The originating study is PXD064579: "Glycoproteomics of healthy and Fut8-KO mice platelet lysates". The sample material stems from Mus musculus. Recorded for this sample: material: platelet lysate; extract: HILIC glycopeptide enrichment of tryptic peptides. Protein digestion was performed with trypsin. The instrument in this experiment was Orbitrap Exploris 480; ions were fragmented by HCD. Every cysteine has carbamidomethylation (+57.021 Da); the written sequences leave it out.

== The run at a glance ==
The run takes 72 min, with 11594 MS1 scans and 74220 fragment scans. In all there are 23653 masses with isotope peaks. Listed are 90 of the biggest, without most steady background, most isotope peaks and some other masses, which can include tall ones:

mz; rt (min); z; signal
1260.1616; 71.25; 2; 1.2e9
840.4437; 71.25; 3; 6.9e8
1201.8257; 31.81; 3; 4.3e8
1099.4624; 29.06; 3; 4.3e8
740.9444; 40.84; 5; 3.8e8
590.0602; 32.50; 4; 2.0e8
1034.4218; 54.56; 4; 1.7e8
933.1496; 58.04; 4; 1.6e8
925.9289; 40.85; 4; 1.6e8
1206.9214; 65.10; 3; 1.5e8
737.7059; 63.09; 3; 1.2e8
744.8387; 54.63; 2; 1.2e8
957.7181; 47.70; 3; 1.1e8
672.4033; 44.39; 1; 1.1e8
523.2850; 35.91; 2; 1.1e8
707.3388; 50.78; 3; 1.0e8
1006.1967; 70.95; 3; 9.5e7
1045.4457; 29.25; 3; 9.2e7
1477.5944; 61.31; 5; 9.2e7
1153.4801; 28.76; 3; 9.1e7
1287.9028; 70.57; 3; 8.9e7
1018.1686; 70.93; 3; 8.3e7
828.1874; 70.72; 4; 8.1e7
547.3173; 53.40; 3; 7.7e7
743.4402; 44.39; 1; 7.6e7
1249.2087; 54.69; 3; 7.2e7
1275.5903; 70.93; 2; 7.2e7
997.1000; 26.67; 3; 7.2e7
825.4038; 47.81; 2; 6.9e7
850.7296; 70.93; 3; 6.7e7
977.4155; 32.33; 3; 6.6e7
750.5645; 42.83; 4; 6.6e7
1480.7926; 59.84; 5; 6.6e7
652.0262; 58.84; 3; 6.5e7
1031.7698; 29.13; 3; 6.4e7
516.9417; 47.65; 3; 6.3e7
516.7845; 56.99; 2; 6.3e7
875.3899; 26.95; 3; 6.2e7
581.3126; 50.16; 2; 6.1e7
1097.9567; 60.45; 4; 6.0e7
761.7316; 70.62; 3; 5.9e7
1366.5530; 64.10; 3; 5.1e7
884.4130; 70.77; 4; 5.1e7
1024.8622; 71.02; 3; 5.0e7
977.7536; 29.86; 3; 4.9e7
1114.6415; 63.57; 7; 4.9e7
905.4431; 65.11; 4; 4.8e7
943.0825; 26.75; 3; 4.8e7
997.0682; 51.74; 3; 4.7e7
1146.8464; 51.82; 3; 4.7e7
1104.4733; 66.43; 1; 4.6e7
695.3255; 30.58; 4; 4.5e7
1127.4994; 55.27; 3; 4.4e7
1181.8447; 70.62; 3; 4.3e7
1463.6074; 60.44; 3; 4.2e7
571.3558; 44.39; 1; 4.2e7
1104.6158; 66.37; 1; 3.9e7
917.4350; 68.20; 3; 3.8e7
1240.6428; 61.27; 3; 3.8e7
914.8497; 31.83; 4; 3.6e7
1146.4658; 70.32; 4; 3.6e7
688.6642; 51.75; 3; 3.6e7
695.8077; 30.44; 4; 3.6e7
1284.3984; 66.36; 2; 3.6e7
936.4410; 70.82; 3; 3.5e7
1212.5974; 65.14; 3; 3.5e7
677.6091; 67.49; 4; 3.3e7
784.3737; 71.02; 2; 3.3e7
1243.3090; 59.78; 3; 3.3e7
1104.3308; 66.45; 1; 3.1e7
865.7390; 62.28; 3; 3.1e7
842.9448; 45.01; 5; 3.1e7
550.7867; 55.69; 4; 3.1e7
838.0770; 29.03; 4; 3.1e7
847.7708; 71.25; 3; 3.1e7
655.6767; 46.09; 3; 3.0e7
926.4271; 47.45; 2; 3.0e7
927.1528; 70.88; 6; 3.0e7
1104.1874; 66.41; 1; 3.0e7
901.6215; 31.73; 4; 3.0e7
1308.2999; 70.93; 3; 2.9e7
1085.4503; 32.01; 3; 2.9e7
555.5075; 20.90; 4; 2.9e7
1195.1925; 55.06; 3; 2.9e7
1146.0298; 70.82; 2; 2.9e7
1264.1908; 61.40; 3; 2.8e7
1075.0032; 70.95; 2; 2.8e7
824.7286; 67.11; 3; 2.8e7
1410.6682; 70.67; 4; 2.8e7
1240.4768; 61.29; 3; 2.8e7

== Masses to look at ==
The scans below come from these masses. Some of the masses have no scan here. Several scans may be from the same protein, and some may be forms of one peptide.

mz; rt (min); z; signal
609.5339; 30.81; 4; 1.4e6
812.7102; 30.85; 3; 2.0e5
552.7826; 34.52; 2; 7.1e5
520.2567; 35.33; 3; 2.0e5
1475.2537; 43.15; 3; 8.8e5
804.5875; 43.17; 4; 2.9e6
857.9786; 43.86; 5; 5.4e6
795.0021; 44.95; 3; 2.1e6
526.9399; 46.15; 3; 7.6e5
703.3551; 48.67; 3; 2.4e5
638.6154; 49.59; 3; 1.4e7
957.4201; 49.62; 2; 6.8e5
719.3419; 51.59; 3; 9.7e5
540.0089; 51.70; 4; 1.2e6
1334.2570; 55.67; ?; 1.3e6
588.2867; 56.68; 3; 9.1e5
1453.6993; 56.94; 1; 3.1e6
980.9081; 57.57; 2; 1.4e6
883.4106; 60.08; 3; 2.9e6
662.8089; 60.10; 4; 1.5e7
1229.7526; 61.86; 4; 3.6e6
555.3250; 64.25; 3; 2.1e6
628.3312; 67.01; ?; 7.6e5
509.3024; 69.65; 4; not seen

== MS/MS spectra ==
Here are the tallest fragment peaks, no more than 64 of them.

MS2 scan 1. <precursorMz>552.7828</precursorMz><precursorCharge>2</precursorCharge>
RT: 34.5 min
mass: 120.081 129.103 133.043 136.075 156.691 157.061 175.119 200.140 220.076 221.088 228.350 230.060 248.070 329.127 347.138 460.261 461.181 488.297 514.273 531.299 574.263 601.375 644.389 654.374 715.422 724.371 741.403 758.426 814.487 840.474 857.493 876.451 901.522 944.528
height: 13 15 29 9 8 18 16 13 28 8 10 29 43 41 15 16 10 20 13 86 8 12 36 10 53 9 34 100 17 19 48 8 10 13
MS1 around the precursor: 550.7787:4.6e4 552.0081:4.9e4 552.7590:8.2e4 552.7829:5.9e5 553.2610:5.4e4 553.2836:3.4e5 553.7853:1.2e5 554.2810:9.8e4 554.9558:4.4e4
Top candidate: CSVNLANK[Carbamyl]R
Posterior probability: 90%
Protein: Four and a half LIM domains protein 1 (Fhl1, P97447)
Fragment matches:
| m/z | ion |
|---|---|
| 133.043 | a1+ |
| 175.119 | y1+ |
| 220.076 | a2+ |
| 230.060 | b2-H2O+ |
| 248.070 | b2+ |
| 329.127 | b3-H2O+ |
| 347.138 | b3+ |
| 460.261 | y3+ |
| 461.181 | b4+ |
| 514.273 | y4-NH3+ |
| 531.299 | y4+ |
| 574.263 | b5+ |
| 644.389 | y5+ |
| 741.403 | y6-NH3+ |
| 758.426 | y6+ |
| 840.474 | y7-NH3+ |
| 857.493 | y7+ |
| 944.528 | y8+ |

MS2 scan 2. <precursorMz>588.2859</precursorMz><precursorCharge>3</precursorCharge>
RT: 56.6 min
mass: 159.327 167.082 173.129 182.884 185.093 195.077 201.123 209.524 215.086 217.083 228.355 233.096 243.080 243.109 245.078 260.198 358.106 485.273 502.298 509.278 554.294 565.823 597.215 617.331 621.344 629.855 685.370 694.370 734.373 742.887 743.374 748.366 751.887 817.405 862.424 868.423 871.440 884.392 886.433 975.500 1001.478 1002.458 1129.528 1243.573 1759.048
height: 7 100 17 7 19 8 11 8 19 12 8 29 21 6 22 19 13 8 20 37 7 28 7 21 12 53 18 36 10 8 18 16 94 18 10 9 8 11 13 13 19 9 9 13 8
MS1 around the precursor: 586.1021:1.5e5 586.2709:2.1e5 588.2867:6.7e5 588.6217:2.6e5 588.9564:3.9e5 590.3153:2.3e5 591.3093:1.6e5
Top candidate: EMDEQIRLMDQNLK
Posterior probability: 99%
Protein: Isoform 2 of Tropomyosin alpha-3 chain (Tpm3, P21107-2) (or a close relative)
Fragment matches:
| m/z | ion |
|---|---|
| 217.083 | int(DE-CO) |
| 233.096 | a2+ |
| 243.080 | b2-H2O+ |
| 243.109 | int(QN) |
| 245.078 | int(DE) |
| 260.198 | y2+ |
| 358.106 | b3-H2O+ |
| 485.273 | y4-NH3+ |
| 502.298 | y4+ |
| 509.278 | y8++ |
| 565.823 | y9++ |
| 617.331 | y5+ |
| 621.344 | y10-NH3++ |
| 629.855 | y10++ |
| 685.370 | y11-H2O++ |
| 694.370 | y11++ |
| 742.887 | y12-H2O++ |
| 743.374 | y12-NH3++ |
| 748.366 | y6+ |
| 751.887 | y12++ |
| 817.405 | y13++ |
| 884.392 | b7-H2O+ |

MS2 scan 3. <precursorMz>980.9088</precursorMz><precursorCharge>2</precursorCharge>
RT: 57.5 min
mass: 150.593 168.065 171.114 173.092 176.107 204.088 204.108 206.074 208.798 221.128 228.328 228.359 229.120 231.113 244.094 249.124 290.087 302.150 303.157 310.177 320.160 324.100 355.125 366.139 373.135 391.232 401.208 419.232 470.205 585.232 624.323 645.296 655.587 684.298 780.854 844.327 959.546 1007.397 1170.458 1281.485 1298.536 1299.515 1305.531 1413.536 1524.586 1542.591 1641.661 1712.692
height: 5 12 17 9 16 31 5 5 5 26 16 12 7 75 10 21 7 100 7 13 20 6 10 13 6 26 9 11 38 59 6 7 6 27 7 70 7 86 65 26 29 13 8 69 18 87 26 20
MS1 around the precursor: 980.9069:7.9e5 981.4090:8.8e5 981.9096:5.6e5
Top candidate: FTAVEDQYYCVDCYK
Posterior probability: 99%
Protein: Four and a half LIM domains protein 1 (Fhl1, P97447)
Fragment matches:
| m/z | ion |
|---|---|
| 171.114 | int(AV) |
| 173.092 | int(TA) |
| 221.128 | a2+ |
| 229.120 | int(VE) |
| 231.113 | b2-H2O+ |
| 244.094 | int(DQ) |
| 249.124 | b2+ |
| 302.150 | b3-H2O+ |
| 310.177 | y2+ |
| 320.160 | b3+ |
| 324.100 | int(YC) |
| 355.125 | int(EDQ-H2O) |
| 373.135 | int(EDQ) |
| 391.232 | a4+ |
| 419.232 | b4+ |
| 470.205 | y3+ |
| 585.232 | y4+ |
| 645.296 | b6-H2O+ |
| 684.298 | y5+ |
| 844.327 | y6+ |
| 1007.397 | y7+ |
| 1170.458 | y8+ |
| 1281.485 | y9-NH3+ |
| 1298.536 | y9+ |
| 1413.536 | y10+ |
| 1524.586 | y11-H2O+ |
| 1542.591 | y11+ |
| 1641.661 | y12+ |
| 1712.692 | y13+ |

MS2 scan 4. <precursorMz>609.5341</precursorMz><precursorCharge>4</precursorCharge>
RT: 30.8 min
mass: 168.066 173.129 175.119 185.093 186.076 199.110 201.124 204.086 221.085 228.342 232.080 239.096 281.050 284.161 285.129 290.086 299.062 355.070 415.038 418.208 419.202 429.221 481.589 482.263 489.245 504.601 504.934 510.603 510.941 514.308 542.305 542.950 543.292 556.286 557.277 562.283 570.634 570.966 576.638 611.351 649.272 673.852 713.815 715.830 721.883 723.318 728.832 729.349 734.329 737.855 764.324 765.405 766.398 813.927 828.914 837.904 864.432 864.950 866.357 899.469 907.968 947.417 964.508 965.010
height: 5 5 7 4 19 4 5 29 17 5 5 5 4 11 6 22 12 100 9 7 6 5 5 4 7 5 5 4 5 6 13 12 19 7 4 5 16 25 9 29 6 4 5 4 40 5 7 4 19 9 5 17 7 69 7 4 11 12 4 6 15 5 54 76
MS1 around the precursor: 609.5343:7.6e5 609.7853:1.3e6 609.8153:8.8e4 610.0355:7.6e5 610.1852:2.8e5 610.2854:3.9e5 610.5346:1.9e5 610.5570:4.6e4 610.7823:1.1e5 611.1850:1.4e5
Top candidate: RQSGLYDGQTHQTVTNCAQDR
Posterior probability: 90%
Protein: Formin-binding protein 1 (Fnbp1, Q80TY0)
Fragment matches:
| m/z | ion |
|---|---|
| 175.119 | y1+ |
| 418.208 | y3+ |
| 429.221 | b4+ |
| 489.245 | y4+ |
| 514.308 | a5+ |
| 542.305 | b5+ |
| 649.272 | y5+ |
| 715.830 | y12++ |
| 947.417 | y16++ |

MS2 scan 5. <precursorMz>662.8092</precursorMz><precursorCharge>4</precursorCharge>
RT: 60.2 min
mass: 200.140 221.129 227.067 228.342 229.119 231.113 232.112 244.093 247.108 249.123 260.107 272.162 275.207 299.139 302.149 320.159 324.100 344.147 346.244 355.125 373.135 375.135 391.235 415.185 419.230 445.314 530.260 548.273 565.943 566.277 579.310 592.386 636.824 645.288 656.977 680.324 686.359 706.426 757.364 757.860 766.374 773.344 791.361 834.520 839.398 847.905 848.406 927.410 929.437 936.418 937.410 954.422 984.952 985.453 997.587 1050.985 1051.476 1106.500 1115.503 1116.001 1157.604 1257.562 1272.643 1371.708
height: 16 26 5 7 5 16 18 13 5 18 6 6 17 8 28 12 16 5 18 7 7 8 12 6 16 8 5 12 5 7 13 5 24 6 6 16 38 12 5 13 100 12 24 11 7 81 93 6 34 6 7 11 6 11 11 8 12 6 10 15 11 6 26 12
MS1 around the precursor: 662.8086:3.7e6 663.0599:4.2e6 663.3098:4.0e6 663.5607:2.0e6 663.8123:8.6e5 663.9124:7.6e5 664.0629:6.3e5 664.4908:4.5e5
Against scan 3, the neutral mass is about 687.40 Da heavier. Recurring here: scan 3's b2+, b3+ and b4+. Shifted by that mass: scan 3's y2+ to 997.587 (y8+ here), y3+ to 1157.604 (y9+ here), y4+ to 1272.643 (y10+ here), y5+ to 1371.708 (y11+ here).
Top candidate: FTAVEDQYYCVDCYKNFVAKK
Posterior probability: 99%
Protein: Four and a half LIM domains protein 1 (Fhl1, P97447)
Fragment matches:
| m/z | ion |
|---|---|
| 200.140 | int(AK) |
| 221.129 | a2+ |
| 229.119 | int(VE) |
| 231.113 | b2-H2O+ |
| 232.112 | int(CV-CO) |
| 244.093 | int(DQ) |
| 249.123 | b2+ |
| 260.107 | int(CV) |
| 272.162 | int(TAV) |
| 275.207 | y2+ |
| 302.149 | b3-H2O+ |
| 320.159 | b3+ |
| 324.100 | int(YC) |
| 344.147 | int(VED) |
| 346.244 | y3+ |
| 355.125 | int(EDQ-H2O) |
| 373.135 | int(EDQ) |
| 375.135 | int(CVD) |
| 391.235 | a4+ |
| 415.185 | int(AVED) |
| 419.230 | b4+ |
| 445.314 | y4+ |
| 530.260 | b5-H2O+ |
| 548.273 | b5+ |
| 579.310 | y9++ |
| 592.386 | y5+ |
| 636.824 | y10++ |
| 645.288 | b6-H2O+ |
| 686.359 | y11++ |
| 706.426 | y6+ |
| 757.364 | y12-H2O++ |
| 757.860 | y12-NH3++ |
| 766.374 | y12++ |
| 773.344 | b7-H2O+ |
| 791.361 | b7+ |
| 834.520 | y7+ |
| 839.398 | y13-NH3++ |
| 847.905 | y13++ |
| 848.406 | y13++ isotope |
| 929.437 | y14++ |
| 936.418 | b8-H2O+ |
| 954.422 | b8+ |
| 984.952 | y15-NH3++ |
| 985.453 | y15-NH3++ isotope |
| 997.587 | y8+ |
| 1050.985 | y16++ |
| 1106.500 | y17-H2O++ |
| 1115.503 | y17++ |
| 1116.001 | y17++ isotope |
| 1157.604 | y9+ |
| 1272.643 | y10+ |
| 1371.708 | y11+ |

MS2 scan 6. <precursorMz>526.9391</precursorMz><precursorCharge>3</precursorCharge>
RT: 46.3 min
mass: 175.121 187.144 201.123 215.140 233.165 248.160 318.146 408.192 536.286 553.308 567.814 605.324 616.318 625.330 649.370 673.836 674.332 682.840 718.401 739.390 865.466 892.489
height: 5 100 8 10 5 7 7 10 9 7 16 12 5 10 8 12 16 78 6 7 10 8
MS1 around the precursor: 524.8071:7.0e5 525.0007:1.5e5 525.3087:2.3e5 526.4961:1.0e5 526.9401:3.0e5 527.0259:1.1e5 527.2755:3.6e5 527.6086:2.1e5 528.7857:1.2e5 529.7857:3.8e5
Top candidate: TIDDLEDKLKCTK
Posterior probability: 99%
Protein: Isoform 2 of Tropomyosin alpha-3 chain (Tpm3, P21107-2) (or a close relative)
Fragment matches:
| m/z | ion |
|---|---|
| 187.144 | a2+ |
| 215.140 | b2+ |
| 248.160 | y2+ |
| 408.192 | y3+ |
| 536.286 | y4+ |
| 567.814 | y9++ |
| 616.318 | y10-H2O++ |
| 625.330 | y10++ |
| 649.370 | y5+ |
| 673.836 | y11-H2O++ |
| 674.332 | y11-NH3++ |
| 682.840 | y11++ |
| 739.390 | y12++ |
| 892.489 | y7+ |

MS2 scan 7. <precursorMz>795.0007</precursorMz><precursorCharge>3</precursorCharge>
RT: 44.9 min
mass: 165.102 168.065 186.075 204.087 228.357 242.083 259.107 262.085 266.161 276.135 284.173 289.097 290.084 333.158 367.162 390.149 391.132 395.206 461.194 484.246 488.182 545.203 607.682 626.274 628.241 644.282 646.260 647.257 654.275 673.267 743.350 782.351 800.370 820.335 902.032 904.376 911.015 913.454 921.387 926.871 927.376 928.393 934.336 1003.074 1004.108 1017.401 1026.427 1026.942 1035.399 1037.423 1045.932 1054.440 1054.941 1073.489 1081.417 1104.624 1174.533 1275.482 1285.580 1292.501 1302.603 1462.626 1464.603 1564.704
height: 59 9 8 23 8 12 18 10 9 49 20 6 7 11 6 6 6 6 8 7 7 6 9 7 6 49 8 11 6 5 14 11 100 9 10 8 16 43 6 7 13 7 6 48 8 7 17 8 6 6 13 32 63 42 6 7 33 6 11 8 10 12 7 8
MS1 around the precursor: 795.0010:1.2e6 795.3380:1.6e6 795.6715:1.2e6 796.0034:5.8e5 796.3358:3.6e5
Top candidate: FQGPTCETCQTCLGVCAEHK
Posterior probability: 99%
Protein: Integrin beta-1 (Itgb1, P09055)
Fragment matches:
| m/z | ion |
|---|---|
| 259.107 | b2-NH3+ |
| 262.085 | int(TC) |
| 266.161 | y2-H2O+ |
| 276.135 | b2+ |
| 284.173 | y2+ |
| 289.097 | int(CQ) |
| 333.158 | b3+ |
| 391.132 | int(TCE) |
| 395.206 | y3-H2O+ |
| 484.246 | y4+ |
| 488.182 | int(PTCE) |
| 626.274 | y5-H2O+ |
| 644.282 | y5+ |
| 673.267 | b6-H2O+ |
| 743.350 | y6+ |
| 782.351 | y13++ |
| 800.370 | y7+ |
| 820.335 | b7+ |
| 913.454 | y8+ |
| 921.387 | b8+ |
| 926.871 | y15++ |
| 927.376 | y15++ isotope |
| 1017.401 | y17-NH3++ |
| 1045.932 | y18-NH3++ |
| 1054.440 | y18++ |
| 1054.941 | y18++ isotope |
| 1073.489 | y9+ |
| 1081.417 | b9+ |
| 1174.533 | y10+ |
| 1285.580 | y11-NH3+ |
| 1292.501 | b11-H2O+ |
| 1302.603 | y11+ |
| 1462.626 | y12+ |

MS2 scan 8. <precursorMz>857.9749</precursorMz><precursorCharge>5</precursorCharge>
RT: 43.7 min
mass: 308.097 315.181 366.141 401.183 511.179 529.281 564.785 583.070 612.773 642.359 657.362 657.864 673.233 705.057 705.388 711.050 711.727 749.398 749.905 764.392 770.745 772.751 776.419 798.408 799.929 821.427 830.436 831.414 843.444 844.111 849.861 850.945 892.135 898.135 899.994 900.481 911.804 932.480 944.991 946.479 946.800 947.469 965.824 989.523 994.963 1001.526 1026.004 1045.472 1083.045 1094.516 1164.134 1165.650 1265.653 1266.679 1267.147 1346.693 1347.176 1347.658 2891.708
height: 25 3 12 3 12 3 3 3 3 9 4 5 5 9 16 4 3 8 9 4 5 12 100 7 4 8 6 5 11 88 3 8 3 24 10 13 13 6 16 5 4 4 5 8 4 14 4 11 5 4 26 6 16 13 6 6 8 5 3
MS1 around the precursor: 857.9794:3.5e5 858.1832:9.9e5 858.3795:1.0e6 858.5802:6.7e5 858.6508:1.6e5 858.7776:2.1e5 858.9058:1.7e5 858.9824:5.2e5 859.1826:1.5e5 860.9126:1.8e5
Top candidate: unidentified

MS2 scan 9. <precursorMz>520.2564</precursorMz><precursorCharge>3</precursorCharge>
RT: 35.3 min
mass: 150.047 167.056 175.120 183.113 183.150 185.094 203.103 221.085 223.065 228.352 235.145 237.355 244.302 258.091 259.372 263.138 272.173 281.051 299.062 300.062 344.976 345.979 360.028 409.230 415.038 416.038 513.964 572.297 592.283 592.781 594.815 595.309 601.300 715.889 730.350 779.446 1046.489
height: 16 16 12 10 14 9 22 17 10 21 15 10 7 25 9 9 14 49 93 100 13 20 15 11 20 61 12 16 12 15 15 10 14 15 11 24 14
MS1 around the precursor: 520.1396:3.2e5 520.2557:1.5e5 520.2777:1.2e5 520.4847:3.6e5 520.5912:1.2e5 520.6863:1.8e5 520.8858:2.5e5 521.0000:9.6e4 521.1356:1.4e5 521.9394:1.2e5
Top candidate: VYLHCTNVYHPR
Posterior probability: 90%
Protein: Heparanase (Hpse, Q6YGZ1)
Fragment matches:
| m/z | ion |
|---|---|
| 175.120 | y1+ |
| 235.145 | a2+ |
| 263.138 | b2+ |
| 272.173 | y2+ |
| 409.230 | y3+ |
| 572.297 | y4+ |
| 592.283 | y9++ |
| 592.781 | y9++ isotope |
| 730.350 | y11++ |
| 1046.489 | y8+ |

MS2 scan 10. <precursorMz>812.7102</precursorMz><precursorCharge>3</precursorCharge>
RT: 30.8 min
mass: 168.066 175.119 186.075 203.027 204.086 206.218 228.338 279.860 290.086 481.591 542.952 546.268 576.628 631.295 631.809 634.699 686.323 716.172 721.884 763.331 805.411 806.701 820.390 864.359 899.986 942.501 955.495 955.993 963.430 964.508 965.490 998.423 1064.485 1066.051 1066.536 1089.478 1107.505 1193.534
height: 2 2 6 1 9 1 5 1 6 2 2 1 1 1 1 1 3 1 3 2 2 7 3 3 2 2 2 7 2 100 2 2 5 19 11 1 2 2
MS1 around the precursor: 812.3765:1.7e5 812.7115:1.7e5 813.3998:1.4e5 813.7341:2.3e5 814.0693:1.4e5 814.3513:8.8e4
Top candidate: RQSGLYDGQTHQTVTNCAQDR picked at isotope +1
Posterior probability: 90%
Protein: Formin-binding protein 1 (Fnbp1, Q80TY0)
Fragment matches:
| m/z | ion |
|---|---|
| 175.119 | y1+ |
| 686.323 | b12++ |
| 806.701 | parent-NH3+++ |
| 820.390 | b7+ |
| 864.359 | y7+ |
| 963.430 | y8+ |
| 1064.485 | y9+ |
| 1089.478 | b10-NH3+ |

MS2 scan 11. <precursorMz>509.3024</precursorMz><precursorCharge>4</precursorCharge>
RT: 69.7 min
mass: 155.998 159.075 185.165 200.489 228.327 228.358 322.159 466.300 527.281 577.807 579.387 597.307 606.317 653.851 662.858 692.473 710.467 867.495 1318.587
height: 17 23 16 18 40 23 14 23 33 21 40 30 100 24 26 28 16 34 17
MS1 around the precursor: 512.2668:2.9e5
Top candidate: ELKLLLLGTGESGKSTFIK
Posterior probability: 90%
Protein: Guanine nucleotide-binding protein G(q) subunit alpha (Gnaq, P21279) (or a close relative)
Fragment matches:
| m/z | ion |
|---|---|
| 159.075 | int(GT) |
| 466.300 | b4-H2O+ |
| 527.281 | y10++ |
| 577.807 | y11++ |
| 579.387 | b5-H2O+ |
| 597.307 | y12-H2O++ |
| 606.317 | y12++ |
| 653.851 | y13-H2O++ |
| 662.858 | y13++ |
| 692.473 | b6-H2O+ |
| 867.495 | y8+ |

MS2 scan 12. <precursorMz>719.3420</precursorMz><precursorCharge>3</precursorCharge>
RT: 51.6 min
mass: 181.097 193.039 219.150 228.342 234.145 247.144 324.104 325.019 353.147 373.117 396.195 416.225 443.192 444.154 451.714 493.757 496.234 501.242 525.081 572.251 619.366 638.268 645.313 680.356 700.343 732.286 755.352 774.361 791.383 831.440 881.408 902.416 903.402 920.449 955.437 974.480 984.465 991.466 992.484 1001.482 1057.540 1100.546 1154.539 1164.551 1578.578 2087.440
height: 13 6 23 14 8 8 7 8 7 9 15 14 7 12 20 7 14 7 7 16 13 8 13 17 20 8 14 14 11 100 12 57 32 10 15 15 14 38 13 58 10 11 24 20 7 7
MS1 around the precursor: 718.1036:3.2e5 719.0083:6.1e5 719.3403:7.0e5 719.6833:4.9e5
Top candidate: FVFHNEQVYCPDCAKKL picked at isotope +1
Posterior probability: 99%
Protein: Four and a half LIM domains protein 1 (Fhl1, P97447)
Fragment matches:
| m/z | ion |
|---|---|
| 219.150 | a2+ |
| 247.144 | b2+ |
| 324.104 | int(YC) |
| 373.117 | int(CPD) |
| 416.225 | y7++ |
| 443.192 | b7-NH3++ |
| 444.154 | int(PDCA) |
| 451.714 | b7++ |
| 496.234 | y8++ |
| 501.242 | b8++ |
| 572.251 | int(PDCAK) |
| 619.366 | y5+ |
| 645.313 | b5+ |
| 700.343 | int(PDCAKK) |
| 774.361 | b6+ |
| 831.440 | y7+ |
| 881.408 | y14++ |
| 902.416 | b7+ |
| 984.465 | b8-NH3+ |
| 991.466 | y8+ |
| 1001.482 | b8+ |
| 1154.539 | y9+ |
| 1164.551 | b9+ |

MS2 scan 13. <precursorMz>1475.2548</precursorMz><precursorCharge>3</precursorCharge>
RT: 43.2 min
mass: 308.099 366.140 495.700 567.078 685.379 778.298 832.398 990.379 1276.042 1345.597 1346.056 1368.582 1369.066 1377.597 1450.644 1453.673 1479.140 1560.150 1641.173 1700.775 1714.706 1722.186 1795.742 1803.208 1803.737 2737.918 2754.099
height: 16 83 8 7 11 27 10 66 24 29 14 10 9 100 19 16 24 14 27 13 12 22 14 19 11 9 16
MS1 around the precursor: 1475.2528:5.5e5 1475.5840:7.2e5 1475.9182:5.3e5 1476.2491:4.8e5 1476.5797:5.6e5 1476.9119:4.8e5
Top candidate: none found

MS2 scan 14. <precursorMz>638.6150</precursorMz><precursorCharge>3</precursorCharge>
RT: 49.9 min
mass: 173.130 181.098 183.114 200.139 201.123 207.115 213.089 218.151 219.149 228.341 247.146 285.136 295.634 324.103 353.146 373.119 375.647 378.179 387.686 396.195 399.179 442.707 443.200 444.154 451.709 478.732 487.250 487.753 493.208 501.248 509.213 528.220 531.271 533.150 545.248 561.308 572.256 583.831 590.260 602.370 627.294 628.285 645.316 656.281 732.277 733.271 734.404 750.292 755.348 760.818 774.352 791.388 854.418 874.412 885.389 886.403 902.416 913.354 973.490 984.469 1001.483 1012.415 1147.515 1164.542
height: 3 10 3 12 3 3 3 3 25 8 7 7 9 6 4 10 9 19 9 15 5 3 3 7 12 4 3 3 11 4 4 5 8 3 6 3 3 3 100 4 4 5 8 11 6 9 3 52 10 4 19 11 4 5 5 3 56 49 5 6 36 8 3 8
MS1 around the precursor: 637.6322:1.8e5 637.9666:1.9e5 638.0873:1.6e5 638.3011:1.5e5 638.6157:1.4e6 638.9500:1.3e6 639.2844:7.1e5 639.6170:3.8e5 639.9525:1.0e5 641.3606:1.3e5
Top candidate: FVFHNEQVYCPDCAK
Posterior probability: 99%
Protein: Four and a half LIM domains protein 1 (Fhl1, P97447)
Fragment matches:
| m/z | ion |
|---|---|
| 200.139 | y2-H2O+ |
| 201.123 | y2-NH3+ |
| 213.089 | int(PD) |
| 218.151 | y2+ |
| 219.149 | a2+ |
| 247.146 | b2+ |
| 285.136 | int(FH) |
| 295.634 | y5++ |
| 324.103 | int(YC) |
| 373.119 | int(CPD) |
| 375.647 | y6++ |
| 378.179 | y3+ |
| 387.686 | b6++ |
| 399.179 | int(FHN) |
| 442.707 | b7-H2O++ |
| 443.200 | b7-NH3++ |
| 444.154 | int(PDCA) |
| 451.709 | b7++ |
| 493.208 | y4+ |
| 501.248 | b8++ |
| 509.213 | int(HNEQ) |
| 528.220 | int(FHNE) |
| 531.271 | b4+ |
| 533.150 | int(CPDC) |
| 572.256 | y5-H2O+ |
| 590.260 | y5+ |
| 627.294 | b5-H2O+ |
| 628.285 | b5-NH3+ |
| 645.316 | b5+ |
| 732.277 | y6-H2O+ |
| 733.271 | y6-NH3+ |
| 750.292 | y6+ |
| 760.818 | y12++ |
| 774.352 | b6+ |
| 885.389 | b7-NH3+ |
| 902.416 | b7+ |
| 913.354 | y7+ |
| 973.490 | a8+ |
| 984.469 | b8-NH3+ |
| 1001.483 | b8+ |
| 1012.415 | y8+ |
| 1147.515 | b9-NH3+ |
| 1164.542 | b9+ |

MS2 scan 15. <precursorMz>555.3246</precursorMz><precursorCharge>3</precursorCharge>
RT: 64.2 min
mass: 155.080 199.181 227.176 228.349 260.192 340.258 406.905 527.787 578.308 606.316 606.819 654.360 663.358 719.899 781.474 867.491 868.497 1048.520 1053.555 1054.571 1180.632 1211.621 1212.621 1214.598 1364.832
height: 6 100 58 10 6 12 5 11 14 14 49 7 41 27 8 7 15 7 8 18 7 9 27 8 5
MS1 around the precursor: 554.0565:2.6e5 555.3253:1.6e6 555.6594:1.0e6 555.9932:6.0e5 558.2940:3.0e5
Top candidate: LLLLGTGESGKSTFIK
Posterior probability: 90%
Protein: Guanine nucleotide-binding protein G(q) subunit alpha (Gnaq, P21279) (or a close relative)
Fragment matches:
| m/z | ion |
|---|---|
| 199.181 | a2+ |
| 227.176 | b2+ |
| 340.258 | b3+ |
| 606.316 | y12++ |
| 867.491 | y8+ |
| 1053.555 | y10+ |
| 1211.621 | y12+ |

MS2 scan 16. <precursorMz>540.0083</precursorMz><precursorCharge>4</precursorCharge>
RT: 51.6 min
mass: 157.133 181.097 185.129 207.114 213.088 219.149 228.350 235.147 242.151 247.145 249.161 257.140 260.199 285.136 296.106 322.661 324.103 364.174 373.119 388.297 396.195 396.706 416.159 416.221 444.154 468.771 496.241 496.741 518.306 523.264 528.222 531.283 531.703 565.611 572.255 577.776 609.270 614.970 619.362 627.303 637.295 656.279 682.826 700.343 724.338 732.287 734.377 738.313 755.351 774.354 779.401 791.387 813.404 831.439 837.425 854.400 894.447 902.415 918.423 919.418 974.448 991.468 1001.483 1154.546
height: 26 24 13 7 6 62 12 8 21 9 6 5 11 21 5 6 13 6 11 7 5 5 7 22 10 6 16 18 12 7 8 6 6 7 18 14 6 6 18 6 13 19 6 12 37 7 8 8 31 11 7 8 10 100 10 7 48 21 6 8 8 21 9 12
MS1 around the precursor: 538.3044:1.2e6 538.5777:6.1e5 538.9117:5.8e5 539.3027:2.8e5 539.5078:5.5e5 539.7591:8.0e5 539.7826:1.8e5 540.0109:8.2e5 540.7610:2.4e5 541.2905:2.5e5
Top candidate: FVFHNEQVYCPDCAKKL picked at isotope +2
Posterior probability: 99%
Protein: Four and a half LIM domains protein 1 (Fhl1, P97447)
Fragment matches:
| m/z | ion |
|---|---|
| 219.149 | a2+ |
| 247.145 | b2+ |
| 260.199 | y2+ |
| 373.119 | int(CPD) |
| 388.297 | y3+ |
| 416.221 | y7++ |
| 444.154 | int(PDCA) |
| 496.241 | y8++ |
| 496.741 | y8++ isotope |
| 528.222 | int(FHNE) |
| 577.776 | y9++ |
| 619.362 | y5+ |
| 627.303 | y10++ |
| 682.826 | y11-NH3++ |
| 700.343 | int(PDCAKK) |
| 734.377 | y6+ |
| 774.354 | b6+ |
| 831.439 | y7+ |
| 902.415 | b7+ |
| 974.448 | y8-NH3+ |
| 991.468 | y8+ |
| 1001.483 | b8+ |
| 1154.546 | y9+ |

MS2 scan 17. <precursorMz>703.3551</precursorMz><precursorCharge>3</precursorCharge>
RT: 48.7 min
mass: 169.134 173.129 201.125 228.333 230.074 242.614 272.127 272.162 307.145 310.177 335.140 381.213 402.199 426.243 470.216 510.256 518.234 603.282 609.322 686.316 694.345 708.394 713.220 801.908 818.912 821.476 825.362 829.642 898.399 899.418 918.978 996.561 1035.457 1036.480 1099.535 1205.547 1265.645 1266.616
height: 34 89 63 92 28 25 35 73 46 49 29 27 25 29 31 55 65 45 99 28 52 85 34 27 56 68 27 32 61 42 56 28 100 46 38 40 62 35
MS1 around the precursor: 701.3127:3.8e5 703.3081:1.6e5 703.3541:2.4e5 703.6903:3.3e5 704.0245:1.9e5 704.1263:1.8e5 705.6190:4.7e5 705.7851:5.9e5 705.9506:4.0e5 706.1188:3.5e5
Top candidate: AAESIDQKNDSQLVVEAYK
Posterior probability: 99%
Protein: Formin-binding protein 1 (Fnbp1, Q80TY0)
Fragment matches:
| m/z | ion |
|---|---|
| 272.127 | b3+ |
| 310.177 | y2+ |
| 381.213 | y3+ |
| 510.256 | y4+ |
| 609.322 | y5+ |
| 708.394 | y6+ |
| 818.912 | y14++ |
| 821.476 | y7+ |
| 918.978 | y16++ |
| 1265.645 | y11+ |

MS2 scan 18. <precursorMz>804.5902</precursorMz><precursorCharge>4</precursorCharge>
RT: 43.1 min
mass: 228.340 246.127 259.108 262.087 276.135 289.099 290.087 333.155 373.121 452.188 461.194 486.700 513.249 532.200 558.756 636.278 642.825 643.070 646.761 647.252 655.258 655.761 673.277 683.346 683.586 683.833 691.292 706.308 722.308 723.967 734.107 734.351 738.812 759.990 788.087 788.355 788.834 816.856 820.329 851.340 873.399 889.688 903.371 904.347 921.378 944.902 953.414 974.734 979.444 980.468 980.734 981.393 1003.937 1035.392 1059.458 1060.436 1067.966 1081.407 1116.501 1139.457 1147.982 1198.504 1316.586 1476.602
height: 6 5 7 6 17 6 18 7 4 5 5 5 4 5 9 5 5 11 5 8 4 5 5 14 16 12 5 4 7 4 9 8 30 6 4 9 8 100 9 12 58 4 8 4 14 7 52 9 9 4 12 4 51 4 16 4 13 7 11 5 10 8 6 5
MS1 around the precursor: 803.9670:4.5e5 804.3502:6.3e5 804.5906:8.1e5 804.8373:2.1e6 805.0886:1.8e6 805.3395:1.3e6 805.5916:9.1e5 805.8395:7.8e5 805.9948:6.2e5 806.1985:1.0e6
Compared with scan 7, this peptide measures about 832.35 Da heavier. The peaks in common include that scan's b2+, b3+, b7+, b8+ and b9+. Moved by the same mass, divided by the ion's charge: that scan's y2+ to 1116.501 (y8+ here), y4+ to 1316.586 (y10+ here), y5+ to 1476.602 (y11+ here), y13++ to 1198.504 (y19++ here).
Top candidate: FQGPTCETCQTCLGVCAEHKECVQCR
Posterior probability: 99%
Protein: Integrin beta-1 (Itgb1, P09055)
Fragment matches:
| m/z | ion |
|---|---|
| 259.108 | b2-NH3+ |
| 262.087 | int(TC) |
| 276.135 | b2+ |
| 289.099 | int(CQ) |
| 333.155 | b3+ |
| 513.249 | b5-H2O+ |
| 558.756 | y8++ |
| 673.277 | b6-H2O+ |
| 691.292 | b6+ |
| 722.308 | y5+ |
| 738.812 | y11++ |
| 816.856 | y13++ |
| 820.329 | b7+ |
| 873.399 | y14++ |
| 903.371 | b8-H2O+ |
| 904.347 | b8-NH3+ |
| 921.378 | b8+ |
| 944.902 | y15-NH3++ |
| 953.414 | y15++ |
| 979.444 | y7+ |
| 980.734 | y24+++ |
| 1003.937 | y16++ |
| 1059.458 | y17-NH3++ |
| 1067.966 | y17++ |
| 1081.407 | b9+ |
| 1116.501 | y8+ |
| 1147.982 | y18++ |
| 1198.504 | y19++ |
| 1316.586 | y10+ |
| 1476.602 | y11+ |

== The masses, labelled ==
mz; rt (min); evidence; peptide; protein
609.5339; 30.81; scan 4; RQSGLYDGQTHQTVTNCAQDR; Fnbp1
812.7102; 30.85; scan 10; RQSGLYDGQTHQTVTNCAQDR picked at isotope +1; Fnbp1
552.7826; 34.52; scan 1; CSVNLANK[Carbamyl]R; Fhl1
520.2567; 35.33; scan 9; VYLHCTNVYHPR; Hpse
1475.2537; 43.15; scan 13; unassigned; -
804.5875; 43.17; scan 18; FQGPTCETCQTCLGVCAEHKECVQCR; Itgb1
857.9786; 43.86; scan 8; unassigned; -
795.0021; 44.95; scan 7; FQGPTCETCQTCLGVCAEHK; Itgb1
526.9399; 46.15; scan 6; TIDDLEDKLKCTK; Tpm3 (or a close relative)
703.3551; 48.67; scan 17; AAESIDQKNDSQLVVEAYK; Fnbp1
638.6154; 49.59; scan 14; FVFHNEQVYCPDCAK; Fhl1
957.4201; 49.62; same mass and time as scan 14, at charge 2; FVFHNEQVYCPDCAK; Fhl1
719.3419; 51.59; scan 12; FVFHNEQVYCPDCAKKL picked at isotope +1; Fhl1
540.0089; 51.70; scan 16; FVFHNEQVYCPDCAKKL picked at isotope +2; Fhl1
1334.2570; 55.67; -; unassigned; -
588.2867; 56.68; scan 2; EMDEQIRLMDQNLK; Tpm3 (or a close relative)
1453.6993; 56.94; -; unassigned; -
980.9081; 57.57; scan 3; FTAVEDQYYCVDCYK; Fhl1
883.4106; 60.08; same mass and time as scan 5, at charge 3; FTAVEDQYYCVDCYKNFVAKK; Fhl1
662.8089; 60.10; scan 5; FTAVEDQYYCVDCYKNFVAKK; Fhl1
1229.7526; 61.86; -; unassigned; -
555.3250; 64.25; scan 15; LLLLGTGESGKSTFIK; Gnaq (or a close relative)
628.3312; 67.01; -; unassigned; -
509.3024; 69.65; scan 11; ELKLLLLGTGESGKSTFIK; Gnaq (or a close relative)

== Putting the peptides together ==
- Scans 1, 3, 5, 12, 14 and 16: 5 peptides of Four and a half LIM domains protein 1 (Fhl1, P97447). These scans cover residues 200-220 and 255-280 of its 280 residues.
- Scans 2 and 6: 2 peptides of Isoform 2 of Tropomyosin alpha-3 chain (Tpm3, P21107-2). These scans cover residues 156-169 and 216-228 of its 248 residues. Each could also come from a close relative.
- Scans 4, 10 and 17: 2 peptides of Formin-binding protein 1 (Fnbp1, Q80TY0). These scans cover residues 255-273 and 494-514 of its 616 residues.
- Scans 7 and 18: 2 peptides of Integrin beta-1 (Itgb1, P09055). These scans cover residues 625-650 of its 798 residues.
- Scans 11 and 15: 2 peptides of Guanine nucleotide-binding protein G(q) subunit alpha (Gnaq, P21279). These scans cover residues 39-57 of its 359 residues. Each could also come from a close relative.